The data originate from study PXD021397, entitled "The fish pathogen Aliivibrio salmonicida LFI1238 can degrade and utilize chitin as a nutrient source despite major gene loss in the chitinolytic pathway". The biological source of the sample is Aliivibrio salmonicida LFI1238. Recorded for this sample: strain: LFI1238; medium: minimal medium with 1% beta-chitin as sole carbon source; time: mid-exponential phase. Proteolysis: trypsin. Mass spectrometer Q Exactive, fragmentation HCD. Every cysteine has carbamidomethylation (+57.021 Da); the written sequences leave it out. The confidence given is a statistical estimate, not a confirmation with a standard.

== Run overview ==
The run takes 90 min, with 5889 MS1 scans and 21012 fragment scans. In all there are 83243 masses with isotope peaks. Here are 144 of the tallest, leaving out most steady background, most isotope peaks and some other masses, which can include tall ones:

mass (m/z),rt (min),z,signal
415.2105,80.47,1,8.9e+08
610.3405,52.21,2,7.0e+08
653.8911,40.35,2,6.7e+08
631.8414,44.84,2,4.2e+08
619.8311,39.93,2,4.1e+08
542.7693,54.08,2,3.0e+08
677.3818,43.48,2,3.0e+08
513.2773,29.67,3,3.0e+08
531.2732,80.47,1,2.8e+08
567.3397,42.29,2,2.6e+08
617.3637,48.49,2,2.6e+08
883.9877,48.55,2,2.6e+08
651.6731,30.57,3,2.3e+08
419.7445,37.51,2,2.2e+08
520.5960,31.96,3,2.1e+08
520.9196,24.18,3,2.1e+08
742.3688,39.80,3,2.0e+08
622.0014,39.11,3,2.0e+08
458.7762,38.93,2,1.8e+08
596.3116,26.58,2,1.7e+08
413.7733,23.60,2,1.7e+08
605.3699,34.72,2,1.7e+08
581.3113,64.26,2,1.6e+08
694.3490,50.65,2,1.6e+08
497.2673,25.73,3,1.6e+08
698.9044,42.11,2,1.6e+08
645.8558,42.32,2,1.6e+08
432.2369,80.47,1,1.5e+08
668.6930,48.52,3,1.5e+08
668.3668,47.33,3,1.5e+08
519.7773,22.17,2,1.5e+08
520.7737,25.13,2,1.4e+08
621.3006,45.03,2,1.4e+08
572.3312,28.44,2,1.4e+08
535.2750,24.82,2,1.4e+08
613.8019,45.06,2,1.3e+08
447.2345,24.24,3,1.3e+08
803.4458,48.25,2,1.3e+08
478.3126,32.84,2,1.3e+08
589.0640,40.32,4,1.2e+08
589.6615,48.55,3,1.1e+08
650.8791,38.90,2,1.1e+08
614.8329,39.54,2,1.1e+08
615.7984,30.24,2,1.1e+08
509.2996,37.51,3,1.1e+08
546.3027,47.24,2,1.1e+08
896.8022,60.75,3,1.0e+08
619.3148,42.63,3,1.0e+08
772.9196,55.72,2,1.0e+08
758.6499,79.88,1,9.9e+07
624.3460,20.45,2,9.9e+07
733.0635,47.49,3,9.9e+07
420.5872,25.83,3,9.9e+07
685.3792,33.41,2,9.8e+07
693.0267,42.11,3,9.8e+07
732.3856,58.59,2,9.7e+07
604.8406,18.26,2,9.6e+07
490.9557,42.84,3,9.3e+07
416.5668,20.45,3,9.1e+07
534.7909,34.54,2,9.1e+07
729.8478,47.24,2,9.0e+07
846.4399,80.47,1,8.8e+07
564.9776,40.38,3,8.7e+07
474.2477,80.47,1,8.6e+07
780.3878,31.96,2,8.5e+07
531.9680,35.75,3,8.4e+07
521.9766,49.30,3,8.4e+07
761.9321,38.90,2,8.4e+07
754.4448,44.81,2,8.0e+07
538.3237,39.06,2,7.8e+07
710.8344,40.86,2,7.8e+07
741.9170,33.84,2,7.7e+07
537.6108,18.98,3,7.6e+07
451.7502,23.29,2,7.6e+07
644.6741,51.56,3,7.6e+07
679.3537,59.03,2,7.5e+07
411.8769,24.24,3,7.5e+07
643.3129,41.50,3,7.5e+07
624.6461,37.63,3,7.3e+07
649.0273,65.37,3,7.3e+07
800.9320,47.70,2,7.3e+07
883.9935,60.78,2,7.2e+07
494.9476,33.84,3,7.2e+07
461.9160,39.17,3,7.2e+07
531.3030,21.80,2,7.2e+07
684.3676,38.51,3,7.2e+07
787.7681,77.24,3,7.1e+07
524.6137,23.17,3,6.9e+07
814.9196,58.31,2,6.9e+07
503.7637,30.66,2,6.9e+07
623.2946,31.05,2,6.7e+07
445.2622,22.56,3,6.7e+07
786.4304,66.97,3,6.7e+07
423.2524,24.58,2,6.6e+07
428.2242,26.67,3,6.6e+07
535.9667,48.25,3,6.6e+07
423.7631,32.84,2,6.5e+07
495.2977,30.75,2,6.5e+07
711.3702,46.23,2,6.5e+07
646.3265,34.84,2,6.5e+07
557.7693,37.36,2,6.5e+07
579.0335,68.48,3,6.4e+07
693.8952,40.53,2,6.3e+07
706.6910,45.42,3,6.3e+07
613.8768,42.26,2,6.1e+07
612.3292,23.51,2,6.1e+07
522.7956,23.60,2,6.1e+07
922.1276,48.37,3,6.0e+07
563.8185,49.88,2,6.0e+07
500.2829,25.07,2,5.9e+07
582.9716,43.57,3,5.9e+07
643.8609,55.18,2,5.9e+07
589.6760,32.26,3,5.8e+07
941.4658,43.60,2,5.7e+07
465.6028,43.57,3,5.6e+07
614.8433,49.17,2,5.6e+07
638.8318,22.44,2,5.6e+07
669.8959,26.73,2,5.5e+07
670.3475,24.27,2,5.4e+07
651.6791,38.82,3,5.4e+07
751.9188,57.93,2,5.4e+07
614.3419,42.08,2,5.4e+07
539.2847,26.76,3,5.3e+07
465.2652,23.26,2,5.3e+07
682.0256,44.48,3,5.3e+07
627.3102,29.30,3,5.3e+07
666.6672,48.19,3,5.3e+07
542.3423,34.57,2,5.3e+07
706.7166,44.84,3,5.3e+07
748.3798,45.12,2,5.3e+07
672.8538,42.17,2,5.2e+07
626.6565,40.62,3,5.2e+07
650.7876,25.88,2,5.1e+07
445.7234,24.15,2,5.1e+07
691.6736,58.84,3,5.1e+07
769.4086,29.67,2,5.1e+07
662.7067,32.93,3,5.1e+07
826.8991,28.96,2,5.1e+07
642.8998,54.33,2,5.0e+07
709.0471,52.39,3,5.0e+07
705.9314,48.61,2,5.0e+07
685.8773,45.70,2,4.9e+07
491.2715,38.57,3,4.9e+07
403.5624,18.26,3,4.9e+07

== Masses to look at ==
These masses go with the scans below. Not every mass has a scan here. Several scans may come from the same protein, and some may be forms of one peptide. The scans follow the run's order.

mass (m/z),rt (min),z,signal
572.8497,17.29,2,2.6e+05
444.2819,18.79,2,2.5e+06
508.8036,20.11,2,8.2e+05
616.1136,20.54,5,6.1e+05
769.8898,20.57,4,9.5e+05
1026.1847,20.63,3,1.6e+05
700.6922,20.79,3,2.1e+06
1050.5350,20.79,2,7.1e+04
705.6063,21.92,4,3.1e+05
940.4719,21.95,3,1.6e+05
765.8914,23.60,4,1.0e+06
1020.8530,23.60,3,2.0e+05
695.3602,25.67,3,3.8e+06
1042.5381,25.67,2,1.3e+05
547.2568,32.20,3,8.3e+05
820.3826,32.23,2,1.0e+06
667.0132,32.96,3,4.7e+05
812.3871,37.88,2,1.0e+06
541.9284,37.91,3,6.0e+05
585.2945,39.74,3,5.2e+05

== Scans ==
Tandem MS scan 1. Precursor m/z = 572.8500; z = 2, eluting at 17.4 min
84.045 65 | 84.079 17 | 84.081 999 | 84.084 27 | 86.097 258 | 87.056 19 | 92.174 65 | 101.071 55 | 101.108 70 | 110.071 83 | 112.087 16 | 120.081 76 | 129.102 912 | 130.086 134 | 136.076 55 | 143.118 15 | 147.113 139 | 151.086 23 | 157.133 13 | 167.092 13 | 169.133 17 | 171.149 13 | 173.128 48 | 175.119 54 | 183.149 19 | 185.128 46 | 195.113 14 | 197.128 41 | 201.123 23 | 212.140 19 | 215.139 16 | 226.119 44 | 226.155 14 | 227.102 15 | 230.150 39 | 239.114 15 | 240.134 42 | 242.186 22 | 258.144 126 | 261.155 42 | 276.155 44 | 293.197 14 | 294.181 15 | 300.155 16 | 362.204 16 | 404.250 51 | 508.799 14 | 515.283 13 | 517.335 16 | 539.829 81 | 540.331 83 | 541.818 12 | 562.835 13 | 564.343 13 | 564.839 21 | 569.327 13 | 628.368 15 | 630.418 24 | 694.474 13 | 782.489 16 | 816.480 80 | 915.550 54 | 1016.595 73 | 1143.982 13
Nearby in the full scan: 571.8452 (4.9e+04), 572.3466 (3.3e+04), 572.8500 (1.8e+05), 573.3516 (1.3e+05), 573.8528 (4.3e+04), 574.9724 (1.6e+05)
Top candidate: KTVADILKEK
How sure: 0.99
Protein: Elongation factor Ts (tsf, B6EK56)
Marked peaks:
- 147.113: y1+
- 276.155: y2+
- 404.250: y3+
- 517.335: y4+
- 630.418: y5+
- 816.480: y7+
- 915.550: y8+
- 1016.595: y9+
- 508.799: y9++
- 230.150: b2+
- 515.283: b5+
- 258.144: b5++
- 628.368: b6+
- 129.102: y1-H2O+
- 130.086: y1-NH3+
- 212.140: b2-H2O+
- 101.108: a1+
- 300.155: int ADI
- 84.045: E-H2O immonium
- 84.081: K-NH3 immonium
- 86.097: L/I immonium

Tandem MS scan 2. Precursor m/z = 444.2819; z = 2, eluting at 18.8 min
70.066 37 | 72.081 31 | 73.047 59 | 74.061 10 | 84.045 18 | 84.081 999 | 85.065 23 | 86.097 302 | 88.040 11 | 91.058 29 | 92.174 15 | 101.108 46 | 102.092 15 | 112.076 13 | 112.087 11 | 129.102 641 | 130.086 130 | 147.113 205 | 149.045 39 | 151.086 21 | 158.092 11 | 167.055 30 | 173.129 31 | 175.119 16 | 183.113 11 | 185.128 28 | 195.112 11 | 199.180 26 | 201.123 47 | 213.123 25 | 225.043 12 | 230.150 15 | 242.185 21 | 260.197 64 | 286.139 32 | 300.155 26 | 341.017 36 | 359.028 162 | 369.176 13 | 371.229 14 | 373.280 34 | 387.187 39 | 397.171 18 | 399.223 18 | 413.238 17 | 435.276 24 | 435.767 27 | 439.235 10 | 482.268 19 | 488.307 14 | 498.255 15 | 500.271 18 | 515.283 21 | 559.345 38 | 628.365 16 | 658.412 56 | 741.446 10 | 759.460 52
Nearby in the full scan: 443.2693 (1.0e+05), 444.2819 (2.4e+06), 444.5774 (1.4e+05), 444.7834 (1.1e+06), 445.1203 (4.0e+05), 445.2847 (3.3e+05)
Relative to scan 1, this peptide measures about 257.14 Da lighter. The peaks in common include that scan's b2+, b5+, b6+ and y1+. Moved by the same mass: scan 1's y4+ to 260.197 (y2+ here), y5+ to 373.280 (y3+ here), y7+ to 559.345 (y5+ here), y8+ to 658.412 (y6+ here), y9+ to 759.460 (y7+ here).
Top candidate: KTVADILK
How sure: 0.99
Protein: Elongation factor Ts (tsf, B6EK56)
Marked peaks:
- 147.113: y1+
- 260.197: y2+
- 373.280: y3+
- 488.307: y4+
- 559.345: y5+
- 658.412: y6+
- 759.460: y7+
- 230.150: b2+
- 515.283: b5+
- 628.365: b6+
- 741.446: b7+
- 371.229: b7++
- 129.102: y1-H2O+
- 130.086: y1-NH3+
- 242.185: y2-H2O+
- 213.123: b2-NH3+
- 498.255: b5-NH3+
- 101.108: a1+
- 435.276: precursor-H2O++
- 435.767: precursor-NH3++
- 286.139: int VAD
- 300.155: int ADI
- 387.187: int TVAD
- 399.223: int VADI
- 413.238: int ADIL
- 72.081: V immonium
- 74.061: T immonium
- 84.081: K-NH3 immonium
- 86.097: L/I immonium
- 88.040: D immonium

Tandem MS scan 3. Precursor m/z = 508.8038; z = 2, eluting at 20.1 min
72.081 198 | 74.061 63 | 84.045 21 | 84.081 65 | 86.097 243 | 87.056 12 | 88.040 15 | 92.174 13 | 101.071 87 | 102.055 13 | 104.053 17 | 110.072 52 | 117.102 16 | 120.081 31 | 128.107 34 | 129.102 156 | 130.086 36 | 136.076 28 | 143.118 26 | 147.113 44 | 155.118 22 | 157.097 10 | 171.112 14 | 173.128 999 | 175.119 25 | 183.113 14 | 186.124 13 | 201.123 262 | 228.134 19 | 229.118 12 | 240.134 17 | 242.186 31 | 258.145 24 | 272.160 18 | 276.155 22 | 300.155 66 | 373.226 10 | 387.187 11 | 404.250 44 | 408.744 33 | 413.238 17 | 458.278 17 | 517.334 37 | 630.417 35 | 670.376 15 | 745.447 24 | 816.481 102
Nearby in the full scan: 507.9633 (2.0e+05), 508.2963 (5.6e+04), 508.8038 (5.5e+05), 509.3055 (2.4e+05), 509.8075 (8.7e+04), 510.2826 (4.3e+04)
Compared with scan 1, this peptide measures about 128.09 Da lighter. Shared peaks include scan 1's y1+, y2+, y3+, y4+, y5+ and y7+. Shifted by that mass: scan 1's b5+ to 387.187 (b4+ here).
Top candidate: TVADILKEK
How sure: 0.99
Protein: Elongation factor Ts (tsf, B6EK56)
Marked peaks:
- 147.113: y1+
- 276.155: y2+
- 404.250: y3+
- 517.334: y4+
- 630.417: y5+
- 745.447: y6+
- 373.226: y6++
- 816.481: y7+
- 408.744: y7++
- 458.278: y8++
- 201.123: b2+
- 272.160: b3+
- 387.187: b4+
- 129.102: y1-H2O+
- 130.086: y1-NH3+
- 258.145: y2-H2O+
- 183.113: b2-H2O+
- 74.061: a1+
- 173.128: a2+
- 143.118: int VA-CO
- 171.112: int VA
- 229.118: int DI
- 242.186: int LK
- 300.155: int ADI
- 413.238: int ADIL
- 72.081: V immonium
- 84.045: E-H2O immonium
- 84.081: K-NH3 immonium
- 86.097: L/I immonium
- 88.040: D immonium
- 102.055: E immonium

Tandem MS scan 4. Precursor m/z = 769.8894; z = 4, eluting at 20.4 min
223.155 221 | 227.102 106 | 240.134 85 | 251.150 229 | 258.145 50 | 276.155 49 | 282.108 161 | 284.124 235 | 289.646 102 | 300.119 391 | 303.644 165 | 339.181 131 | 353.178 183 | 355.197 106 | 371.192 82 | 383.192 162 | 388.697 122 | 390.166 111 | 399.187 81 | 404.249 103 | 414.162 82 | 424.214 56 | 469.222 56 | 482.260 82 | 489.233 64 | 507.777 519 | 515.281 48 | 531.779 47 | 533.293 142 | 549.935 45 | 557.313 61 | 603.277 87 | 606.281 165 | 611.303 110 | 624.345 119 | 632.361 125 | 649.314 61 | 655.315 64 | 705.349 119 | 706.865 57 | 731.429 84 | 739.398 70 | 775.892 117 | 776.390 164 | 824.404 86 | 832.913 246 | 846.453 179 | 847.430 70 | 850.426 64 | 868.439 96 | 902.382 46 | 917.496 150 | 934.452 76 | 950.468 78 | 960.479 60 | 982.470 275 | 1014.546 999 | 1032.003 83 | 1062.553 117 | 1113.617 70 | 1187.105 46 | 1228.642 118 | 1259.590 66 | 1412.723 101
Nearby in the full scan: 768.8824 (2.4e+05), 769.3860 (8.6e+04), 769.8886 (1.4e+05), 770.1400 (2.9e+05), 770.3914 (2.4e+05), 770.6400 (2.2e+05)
Top candidate: HIAM[+15.9949]HVAASKPEYVNPSDVPADVVEKEK
How sure: 0.99
Protein: Elongation factor Ts (tsf, B6EK56)
Marked peaks:
- 276.155: y2+
- 404.249: y3+
- 533.293: y4+
- 632.361: y5+
- 731.429: y6+
- 846.453: y7+
- 917.496: y8+
- 1014.546: y9+
- 507.777: y9++
- 1113.617: y10+
- 557.313: y10++
- 1228.642: y11+
- 1412.723: y13+
- 706.865: y13++
- 251.150: b2+
- 469.222: b4+
- 606.281: b5+
- 303.644: b5++
- 705.349: b6+
- 353.178: b6++
- 776.390: b7+
- 388.697: b7++
- 847.430: b8+
- 424.214: b8++
- 934.452: b9+
- 1062.553: b10+
- 531.779: b10++
- 775.892: b14++
- 832.913: b15++
- 982.470: b18++
- 655.315: b18+++
- 1032.003: b19++
- 258.145: y2-H2O+
- 515.281: y4-H2O+
- 950.468: y17-H2O++
- 824.404: b15-NH3++
- 223.155: a2+
- 227.102: int PE
- 282.108: int PSD-H2O
- 284.124: int PAD
- 300.119: int PSD
- 355.197: int KPE
- 383.192: int DVPA
- 390.166: int PEY
- 399.187: int PSDV
- 414.162: int NPSD
- 482.260: int PADVV
- 489.233: int PEYV
- 603.277: int PEYVN
- 611.303: int PADVVE

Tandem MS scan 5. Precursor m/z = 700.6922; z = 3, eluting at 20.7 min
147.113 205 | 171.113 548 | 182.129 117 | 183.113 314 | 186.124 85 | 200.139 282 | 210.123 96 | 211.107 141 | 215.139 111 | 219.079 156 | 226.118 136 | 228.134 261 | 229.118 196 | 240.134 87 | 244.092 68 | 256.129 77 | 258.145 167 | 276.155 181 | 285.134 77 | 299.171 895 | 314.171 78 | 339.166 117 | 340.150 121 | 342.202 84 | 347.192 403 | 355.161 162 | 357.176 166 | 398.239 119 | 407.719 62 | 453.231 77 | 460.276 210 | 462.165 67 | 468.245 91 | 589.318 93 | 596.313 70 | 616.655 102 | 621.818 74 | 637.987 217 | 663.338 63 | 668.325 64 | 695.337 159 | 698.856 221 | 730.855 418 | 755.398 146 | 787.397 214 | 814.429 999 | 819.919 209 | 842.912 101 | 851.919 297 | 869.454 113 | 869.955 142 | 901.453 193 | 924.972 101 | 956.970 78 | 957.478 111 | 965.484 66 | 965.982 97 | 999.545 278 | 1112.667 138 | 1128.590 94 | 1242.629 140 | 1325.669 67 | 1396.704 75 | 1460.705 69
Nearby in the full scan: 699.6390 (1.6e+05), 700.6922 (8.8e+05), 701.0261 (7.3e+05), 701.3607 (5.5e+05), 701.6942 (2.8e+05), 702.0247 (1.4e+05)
Top candidate: AVQVEIAM[+15.9949]NEGKPQEIAEK
How sure: 0.99
Protein: Elongation factor Ts (tsf, B6EK56)
Marked peaks:
- 147.113: y1+
- 276.155: y2+
- 347.192: y3+
- 460.276: y4+
- 589.318: y5+
- 814.429: y7+
- 407.719: y7++
- 999.545: y9+
- 1128.590: y10+
- 1242.629: y11+
- 621.818: y11++
- 695.337: y12++
- 1460.705: y13+
- 730.855: y13++
- 787.397: y14++
- 851.919: y15++
- 901.453: y16++
- 965.484: y17++
- 171.113: b2+
- 299.171: b3+
- 398.239: b4+
- 258.145: y2-H2O+
- 1325.669: y12-CH4SO+
- 663.338: y12-CH4SO++
- 1396.704: y13-CH4SO+
- 698.856: y13-CH4SO++
- 755.398: y14-CH4SO++
- 819.919: y15-CH4SO++
- 842.912: y15-H2O++
- 869.454: y16-CH4SO++
- 956.970: y17-NH3++
- 186.124: int GK
- 200.139: int VQ-CO
- 211.107: int VE-H2O
- 219.079: int AM[+15.9949]
- 226.118: int PQ
- 228.134: int VQ
- 229.118: int VE
- 244.092: int NE
- 314.171: int EIA
- 339.166: int QVE-H2O
- 342.202: int VEI
- 355.161: int PQE
- 357.176: int QVE
- 462.165: int AM[+15.9949]NE
- 468.245: int PQEI
- 668.325: int PQEIAE
- 869.955: y16-CH4SO++ isotope
- 957.478: y17-NH3++ isotope
- 965.982: y17++ isotope

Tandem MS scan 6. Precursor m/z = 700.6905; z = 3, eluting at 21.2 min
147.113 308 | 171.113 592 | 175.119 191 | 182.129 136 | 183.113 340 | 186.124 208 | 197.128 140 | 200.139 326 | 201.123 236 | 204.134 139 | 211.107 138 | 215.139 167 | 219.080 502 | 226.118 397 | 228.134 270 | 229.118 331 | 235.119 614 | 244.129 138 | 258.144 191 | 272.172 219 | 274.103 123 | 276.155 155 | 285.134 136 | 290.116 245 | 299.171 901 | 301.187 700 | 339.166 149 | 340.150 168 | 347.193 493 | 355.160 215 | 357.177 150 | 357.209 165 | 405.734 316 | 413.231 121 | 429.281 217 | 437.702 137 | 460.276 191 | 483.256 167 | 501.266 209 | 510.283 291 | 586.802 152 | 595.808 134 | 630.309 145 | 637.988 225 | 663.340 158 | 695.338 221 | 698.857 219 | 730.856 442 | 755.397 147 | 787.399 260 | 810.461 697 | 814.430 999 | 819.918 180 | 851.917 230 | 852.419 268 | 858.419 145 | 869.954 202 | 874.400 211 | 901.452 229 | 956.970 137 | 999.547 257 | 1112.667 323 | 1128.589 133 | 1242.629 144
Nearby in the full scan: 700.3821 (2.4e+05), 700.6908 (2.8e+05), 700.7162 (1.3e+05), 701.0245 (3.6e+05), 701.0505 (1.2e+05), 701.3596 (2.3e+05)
Same precursor as scan 5 and at about the same time. The peaks in common include scan 5's y9+, y10+, y11+, y12++, y13++, y14++, y15++ and y16++.
Top candidate: AVQVEIAM[+15.9949]NEGKPQEIAEK
How sure: 0.99
Protein: Elongation factor Ts (tsf, B6EK56)
Marked peaks:
- 147.113: y1+
- 276.155: y2+
- 347.193: y3+
- 460.276: y4+
- 814.430: y7+
- 999.547: y9+
- 1128.589: y10+
- 1242.629: y11+
- 695.338: y12++
- 730.856: y13++
- 787.399: y14++
- 851.917: y15++
- 901.452: y16++
- 171.113: b2+
- 299.171: b3+
- 258.144: y2-H2O+
- 663.340: y12-CH4SO++
- 698.857: y13-CH4SO++
- 755.397: y14-CH4SO++
- 819.918: y15-CH4SO++
- 956.970: y17-NH3++
- 339.166: int QVE-H2O
- 355.160: int PQE
- 357.177: int QVE
- 483.256: int KPQE
- 852.419: y15++ isotope
Probable second peptide in the scan: TGDKVELDGKFVPHFKPGK, 3+, precursor 700.38. Ions: y2+ 204.134, b3+ 274.103, y3+ 301.187, y4+ 429.281, b5+ 501.266, b6+ 630.309, y7+ 810.461, b8+ 858.419

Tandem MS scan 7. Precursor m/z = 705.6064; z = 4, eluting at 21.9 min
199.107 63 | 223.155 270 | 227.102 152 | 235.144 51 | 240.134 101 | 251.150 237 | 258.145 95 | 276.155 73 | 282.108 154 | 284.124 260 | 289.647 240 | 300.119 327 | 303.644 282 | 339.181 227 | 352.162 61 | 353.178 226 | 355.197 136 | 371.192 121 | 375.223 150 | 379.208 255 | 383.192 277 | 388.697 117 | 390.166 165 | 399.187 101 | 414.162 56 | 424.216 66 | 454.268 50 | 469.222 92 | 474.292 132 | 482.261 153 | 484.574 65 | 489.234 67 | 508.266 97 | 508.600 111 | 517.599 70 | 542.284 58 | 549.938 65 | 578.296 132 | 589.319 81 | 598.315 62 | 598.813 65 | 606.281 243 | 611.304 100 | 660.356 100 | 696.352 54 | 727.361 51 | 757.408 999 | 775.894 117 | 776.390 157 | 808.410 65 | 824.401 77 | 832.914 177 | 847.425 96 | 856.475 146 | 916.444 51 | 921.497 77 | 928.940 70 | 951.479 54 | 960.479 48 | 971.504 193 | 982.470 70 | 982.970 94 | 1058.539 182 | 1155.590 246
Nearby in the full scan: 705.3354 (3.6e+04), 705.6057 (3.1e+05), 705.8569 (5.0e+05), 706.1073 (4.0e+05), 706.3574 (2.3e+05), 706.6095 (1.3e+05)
Against scan 4, the neutral mass is about 257.13 Da lighter. Recurring here: scan 4's b7+, b7++, b8+, b8++, b14++, b15++, b18++ and y2+. Shifted by that mass: that scan's y5+ to 375.223 (y3+ here), y6+ to 474.292 (y4+ here), y7+ to 589.319 (y5+ here), y8+ to 660.356 (y6+ here), y9+ to 757.408 (y7+ here).
Top candidate: HIAM[+15.9949]HVAASKPEYVNPSDVPADVVEK
How sure: 0.99
Protein: Elongation factor Ts (tsf, B6EK56)
Marked peaks:
- 276.155: y2+
- 375.223: y3+
- 474.292: y4+
- 589.319: y5+
- 660.356: y6+
- 757.408: y7+
- 379.208: y7++
- 856.475: y8+
- 971.504: y9+
- 1058.539: y10+
- 1155.590: y11+
- 578.296: y11++
- 251.150: b2+
- 469.222: b4+
- 606.281: b5+
- 303.644: b5++
- 353.178: b6++
- 776.390: b7+
- 388.697: b7++
- 847.425: b8+
- 424.216: b8++
- 484.574: b13+++
- 775.894: b14++
- 517.599: b14+++
- 832.914: b15++
- 982.470: b18++
- 258.145: y2-H2O+
- 542.284: b5-CH4SO+
- 916.444: b9-H2O+
- 824.401: b15-NH3++
- 223.155: a2+
- 199.107: int PE-CO
- 227.102: int PE
- 282.108: int PSD-H2O
- 284.124: int PAD
- 300.119: int PSD
- 355.197: int KPE
- 383.192: int DVPA
- 390.166: int PEY
- 399.187: int PSDV
- 414.162: int NPSD
- 482.261: int PADVV
- 489.234: int PEYV
- 611.304: int PADVVE
- 982.970: b18++ isotope

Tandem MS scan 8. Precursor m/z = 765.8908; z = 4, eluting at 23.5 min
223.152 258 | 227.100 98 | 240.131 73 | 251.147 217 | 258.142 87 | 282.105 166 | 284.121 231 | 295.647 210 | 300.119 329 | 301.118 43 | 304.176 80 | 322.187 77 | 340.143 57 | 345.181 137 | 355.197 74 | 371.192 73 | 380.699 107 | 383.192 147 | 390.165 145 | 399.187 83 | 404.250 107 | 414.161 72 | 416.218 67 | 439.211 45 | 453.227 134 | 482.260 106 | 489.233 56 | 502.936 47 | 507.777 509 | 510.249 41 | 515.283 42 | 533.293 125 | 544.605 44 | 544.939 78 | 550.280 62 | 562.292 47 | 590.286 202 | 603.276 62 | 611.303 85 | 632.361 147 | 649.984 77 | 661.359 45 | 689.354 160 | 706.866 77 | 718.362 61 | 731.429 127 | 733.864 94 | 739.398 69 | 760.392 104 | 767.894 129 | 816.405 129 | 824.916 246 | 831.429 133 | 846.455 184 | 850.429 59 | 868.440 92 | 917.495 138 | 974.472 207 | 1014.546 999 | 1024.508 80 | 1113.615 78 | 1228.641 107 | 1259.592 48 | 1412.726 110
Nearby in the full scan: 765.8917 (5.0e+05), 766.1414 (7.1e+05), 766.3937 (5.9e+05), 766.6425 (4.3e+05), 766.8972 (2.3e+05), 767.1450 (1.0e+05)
Compared with scan 4, the neutral mass is about 15.99 Da lighter. The peaks in common include scan 4's y7+, y8+, y9+, y9++, y10+, y11+, y13+ and y13++. Moved by the same mass, divided by the ion's charge: scan 4's b4+ to 453.227, b5+ to 590.286, b5++ to 295.647, b6+ to 689.354, b6++ to 345.181.
Top candidate: HIAMHVAASKPEYVNPSDVPADVVEKEK
How sure: 0.99
Protein: Elongation factor Ts (tsf, B6EK56)
Marked peaks:
- 404.250: y3+
- 533.293: y4+
- 632.361: y5+
- 731.429: y6+
- 846.455: y7+
- 917.495: y8+
- 1014.546: y9+
- 507.777: y9++
- 1113.615: y10+
- 1228.641: y11+
- 1412.726: y13+
- 706.866: y13++
- 251.147: b2+
- 322.187: b3+
- 453.227: b4+
- 590.286: b5+
- 295.647: b5++
- 689.354: b6+
- 345.181: b6++
- 760.392: b7+
- 380.699: b7++
- 831.429: b8+
- 416.218: b8++
- 718.362: b13++
- 767.894: b14++
- 824.916: b15++
- 550.280: b15+++
- 974.472: b18++
- 649.984: b18+++
- 258.142: y2-H2O+
- 515.283: y4-H2O+
- 304.176: b3-H2O+
- 816.405: b15-NH3++
- 223.152: a2+
- 562.292: a5+
- 661.359: a6+
- 300.119: int PSD
- 340.143: int AMH
- 355.197: int KPE
- 383.192: int DVPA
- 390.165: int PEY
- 399.187: int PSDV
- 414.161: int NPSD
- 439.211: int AMHV
- 482.260: int PADVV
- 489.233: int PEYV
- 603.276: int PEYVN
- 611.303: int PADVVE

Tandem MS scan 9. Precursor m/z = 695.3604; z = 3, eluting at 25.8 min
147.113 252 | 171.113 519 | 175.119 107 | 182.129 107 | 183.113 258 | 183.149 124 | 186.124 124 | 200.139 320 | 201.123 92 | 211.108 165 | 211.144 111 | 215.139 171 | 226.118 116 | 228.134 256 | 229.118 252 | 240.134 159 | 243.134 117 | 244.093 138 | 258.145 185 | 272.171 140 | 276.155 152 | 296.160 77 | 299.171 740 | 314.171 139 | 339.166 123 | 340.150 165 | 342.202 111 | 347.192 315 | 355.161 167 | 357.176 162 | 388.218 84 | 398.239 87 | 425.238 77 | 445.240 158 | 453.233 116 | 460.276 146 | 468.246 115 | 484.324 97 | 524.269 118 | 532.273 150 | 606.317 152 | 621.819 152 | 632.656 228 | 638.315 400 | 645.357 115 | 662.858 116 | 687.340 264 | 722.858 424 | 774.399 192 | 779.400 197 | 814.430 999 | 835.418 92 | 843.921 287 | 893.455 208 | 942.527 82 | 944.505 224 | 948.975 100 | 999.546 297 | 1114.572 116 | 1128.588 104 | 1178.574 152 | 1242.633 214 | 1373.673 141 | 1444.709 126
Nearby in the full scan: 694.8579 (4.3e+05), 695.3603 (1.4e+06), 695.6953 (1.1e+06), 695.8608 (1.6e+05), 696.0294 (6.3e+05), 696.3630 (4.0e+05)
Against scan 6, the neutral mass is about 15.99 Da lighter. Recurring here: that scan's y1+, y2+, y3+, y4+, y7+, y9+, y10+ and y11+. Moved by the same mass, divided by the ion's charge: scan 6's y12++ to 687.340, y13++ to 722.858, y14++ to 779.400, y15++ to 843.921, y16++ to 893.455.
Top candidate: AVQVEIAMNEGKPQEIAEK
How sure: 0.99
Protein: Elongation factor Ts (tsf, B6EK56)
Marked peaks:
- 147.113: y1+
- 276.155: y2+
- 347.192: y3+
- 460.276: y4+
- 814.430: y7+
- 942.527: y8+
- 999.546: y9+
- 1128.588: y10+
- 1242.633: y11+
- 621.819: y11++
- 1373.673: y12+
- 687.340: y12++
- 1444.709: y13+
- 722.858: y13++
- 779.400: y14++
- 843.921: y15++
- 893.455: y16++
- 171.113: b2+
- 299.171: b3+
- 398.239: b4+
- 258.145: y2-H2O+
- 948.975: y17-NH3++
- 186.124: int GK
- 200.139: int VQ-CO
- 201.123: int VE-CO
- 211.108: int VE-H2O
- 215.139: int EI-CO
- 226.118: int PQ
- 228.134: int VQ
- 229.118: int VE
- 243.134: int EI
- 244.093: int NE
- 296.160: int EIA-H2O
- 314.171: int EIA
- 339.166: int QVE-H2O
- 342.202: int VEI
- 355.161: int PQE
- 357.176: int QVE
- 468.246: int PQEI
Probable second peptide in the scan: LPSM[+15.9949]GIELSGPGSK, 2+, precursor 694.86. Ions: b2+ 211.144, y4+ 388.218, y5+ 445.240, y6+ 532.273, y7+ 645.357, y8+ 774.399, y10+ 944.505, y12+ 1178.574

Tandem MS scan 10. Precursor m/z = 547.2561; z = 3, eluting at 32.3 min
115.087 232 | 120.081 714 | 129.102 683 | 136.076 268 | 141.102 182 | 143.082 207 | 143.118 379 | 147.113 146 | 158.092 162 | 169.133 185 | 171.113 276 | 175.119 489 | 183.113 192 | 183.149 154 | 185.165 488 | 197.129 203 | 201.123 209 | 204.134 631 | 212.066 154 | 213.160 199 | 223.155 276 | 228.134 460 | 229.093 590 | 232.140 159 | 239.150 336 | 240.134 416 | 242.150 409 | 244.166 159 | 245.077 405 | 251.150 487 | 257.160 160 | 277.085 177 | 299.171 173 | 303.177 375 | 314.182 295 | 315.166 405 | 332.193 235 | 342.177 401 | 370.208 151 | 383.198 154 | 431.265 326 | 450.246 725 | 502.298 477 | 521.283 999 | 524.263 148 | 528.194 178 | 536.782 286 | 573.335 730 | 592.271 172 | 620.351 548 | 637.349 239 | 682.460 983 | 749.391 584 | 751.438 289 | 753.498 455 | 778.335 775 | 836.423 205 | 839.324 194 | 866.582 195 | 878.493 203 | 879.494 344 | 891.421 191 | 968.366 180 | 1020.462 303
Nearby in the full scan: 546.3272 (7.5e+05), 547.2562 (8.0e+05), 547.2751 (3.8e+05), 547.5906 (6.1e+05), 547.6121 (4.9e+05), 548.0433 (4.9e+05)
Top candidate: AAEM[+15.9949]SFADEVAAVQKG
How sure: 0.90
Protein: Elongation factor Ts (tsf, B6EK56)
Marked peaks:
- 204.134: y2+
- 332.193: y3+
- 431.265: y4+
- 502.298: y5+
- 573.335: y6+
- 143.082: b2+
- 839.324: b8+
- 968.366: b9+
- 314.182: y3-H2O+
- 315.166: y3-NH3+
- 115.087: a2+
- 120.081: F immonium
Probable second peptide in the scan: HLPEDEGIEVAFAGR, 3+, precursor 547.28. Ions: y1+ 175.119, y2+ 232.140, b2+ 251.150, y3+ 303.177, y4+ 450.246, y5+ 521.283, b5+ 592.271, y6+ 620.351, y7+ 749.391, b7+ 778.335, b8+ 891.421, b9+ 1020.462

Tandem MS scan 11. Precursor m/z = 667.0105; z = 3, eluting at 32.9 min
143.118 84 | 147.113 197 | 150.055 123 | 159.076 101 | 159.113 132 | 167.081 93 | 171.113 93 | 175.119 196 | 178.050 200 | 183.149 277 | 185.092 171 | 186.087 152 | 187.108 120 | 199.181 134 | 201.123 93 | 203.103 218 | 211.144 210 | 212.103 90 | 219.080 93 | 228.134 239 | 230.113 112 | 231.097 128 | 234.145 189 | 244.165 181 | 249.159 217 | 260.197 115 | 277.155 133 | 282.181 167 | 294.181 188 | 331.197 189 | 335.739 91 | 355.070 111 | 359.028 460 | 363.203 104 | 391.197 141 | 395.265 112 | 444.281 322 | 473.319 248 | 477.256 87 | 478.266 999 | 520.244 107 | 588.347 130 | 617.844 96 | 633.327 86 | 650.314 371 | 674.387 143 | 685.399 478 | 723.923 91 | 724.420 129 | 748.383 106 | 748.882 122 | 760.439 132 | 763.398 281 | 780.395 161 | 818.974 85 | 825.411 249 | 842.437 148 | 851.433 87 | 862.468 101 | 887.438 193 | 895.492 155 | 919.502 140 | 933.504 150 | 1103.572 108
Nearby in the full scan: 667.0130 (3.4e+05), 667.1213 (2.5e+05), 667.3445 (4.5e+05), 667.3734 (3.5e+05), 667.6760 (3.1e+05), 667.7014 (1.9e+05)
Top candidate: KFTGEVSLTGQAFIM[+15.9949]EPK
How sure: 0.90
Protein: Elongation factor Ts (tsf, B6EK56)
Marked peaks:
- 147.113: y1+
- 244.165: y2+
- 187.108: y3++
- 520.244: y4+
- 633.327: y5+
- 780.395: y6+
- 851.433: y7+
- 862.468: b8+

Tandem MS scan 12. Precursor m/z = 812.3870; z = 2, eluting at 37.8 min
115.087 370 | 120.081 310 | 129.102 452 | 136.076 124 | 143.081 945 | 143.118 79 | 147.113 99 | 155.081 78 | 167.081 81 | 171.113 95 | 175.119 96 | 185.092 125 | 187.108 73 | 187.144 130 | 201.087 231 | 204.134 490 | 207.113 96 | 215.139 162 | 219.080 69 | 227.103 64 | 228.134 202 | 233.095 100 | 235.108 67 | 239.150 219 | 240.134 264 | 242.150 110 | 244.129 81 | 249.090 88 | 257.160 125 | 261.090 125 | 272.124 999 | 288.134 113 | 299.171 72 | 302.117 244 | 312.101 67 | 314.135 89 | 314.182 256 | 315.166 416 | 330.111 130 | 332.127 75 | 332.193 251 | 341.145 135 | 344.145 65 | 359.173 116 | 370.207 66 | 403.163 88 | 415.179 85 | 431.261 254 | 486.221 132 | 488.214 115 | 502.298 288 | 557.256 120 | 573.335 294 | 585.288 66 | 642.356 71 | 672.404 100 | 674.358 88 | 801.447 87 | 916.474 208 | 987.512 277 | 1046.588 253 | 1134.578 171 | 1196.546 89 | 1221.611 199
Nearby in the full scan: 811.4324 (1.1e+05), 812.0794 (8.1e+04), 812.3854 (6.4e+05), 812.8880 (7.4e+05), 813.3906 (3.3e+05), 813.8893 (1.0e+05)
Relative to scan 10, this peptide measures about 15.99 Da lighter. Shared peaks include that scan's b2+, y2+, y3+, y4+, y5+ and y6+.
Top candidate: AAEMSFADEVAAVQKG
How sure: 0.99
Protein: Elongation factor Ts (tsf, B6EK56)
Marked peaks:
- 204.134: y2+
- 332.193: y3+
- 431.261: y4+
- 502.298: y5+
- 573.335: y6+
- 672.404: y7+
- 801.447: y8+
- 916.474: y9+
- 987.512: y10+
- 1134.578: y11+
- 1221.611: y12+
- 143.081: b2+
- 272.124: b3+
- 403.163: b4+
- 187.108: y2-NH3+
- 314.182: y3-H2O+
- 315.166: y3-NH3+
- 115.087: a2+
- 244.129: a3+
- 143.118: int VA-CO
- 171.113: int VA
- 201.087: int AE
- 207.113: int SF-CO
- 219.080: int MS
- 228.134: int VQ
- 233.095: int EM-CO
- 235.108: int SF
- 242.150: int VAA
- 257.160: int QK
- 261.090: int EM
- 299.171: int AVQ
- 332.127: int AEM
- 344.145: int DEV
- 370.207: int AAVQ
- 415.179: int ADEV
- 120.081: F immonium

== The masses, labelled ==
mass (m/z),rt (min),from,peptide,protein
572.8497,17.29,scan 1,KTVADILKEK,tsf
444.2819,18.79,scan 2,KTVADILK,tsf
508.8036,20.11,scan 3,TVADILKEK,tsf
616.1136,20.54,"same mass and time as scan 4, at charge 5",HIAM[+15.9949]HVAASKPEYVNPSDVPADVVEKEK,tsf
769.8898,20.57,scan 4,HIAM[+15.9949]HVAASKPEYVNPSDVPADVVEKEK,tsf
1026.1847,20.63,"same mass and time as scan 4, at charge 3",HIAM[+15.9949]HVAASKPEYVNPSDVPADVVEKEK,tsf
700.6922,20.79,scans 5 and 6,AVQVEIAM[+15.9949]NEGKPQEIAEK,tsf
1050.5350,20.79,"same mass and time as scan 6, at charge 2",AVQVEIAM[+15.9949]NEGKPQEIAEK,tsf
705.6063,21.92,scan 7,HIAM[+15.9949]HVAASKPEYVNPSDVPADVVEK,tsf
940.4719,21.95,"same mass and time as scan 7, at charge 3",HIAM[+15.9949]HVAASKPEYVNPSDVPADVVEK,tsf
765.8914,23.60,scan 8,HIAMHVAASKPEYVNPSDVPADVVEKEK,tsf
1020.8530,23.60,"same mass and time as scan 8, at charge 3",HIAMHVAASKPEYVNPSDVPADVVEKEK,tsf
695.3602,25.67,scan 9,AVQVEIAMNEGKPQEIAEK,tsf
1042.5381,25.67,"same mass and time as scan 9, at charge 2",AVQVEIAMNEGKPQEIAEK,tsf
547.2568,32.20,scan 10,AAEM[+15.9949]SFADEVAAVQKG,tsf
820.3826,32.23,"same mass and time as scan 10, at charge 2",AAEM[+15.9949]SFADEVAAVQKG,tsf
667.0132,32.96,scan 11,KFTGEVSLTGQAFIM[+15.9949]EPK,tsf
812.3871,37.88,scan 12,AAEMSFADEVAAVQKG,tsf
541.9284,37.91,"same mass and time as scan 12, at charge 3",AAEMSFADEVAAVQKG,tsf
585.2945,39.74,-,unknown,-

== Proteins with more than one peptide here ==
- Scans 1, 2, 3, 4, 5, 6, 7, 8, 9, 10, 11 and 12: 8 peptides of Elongation factor Ts (tsf, B6EK56). These scans cover residues 167-213, 221-248 and 267-282 of its 282 residues.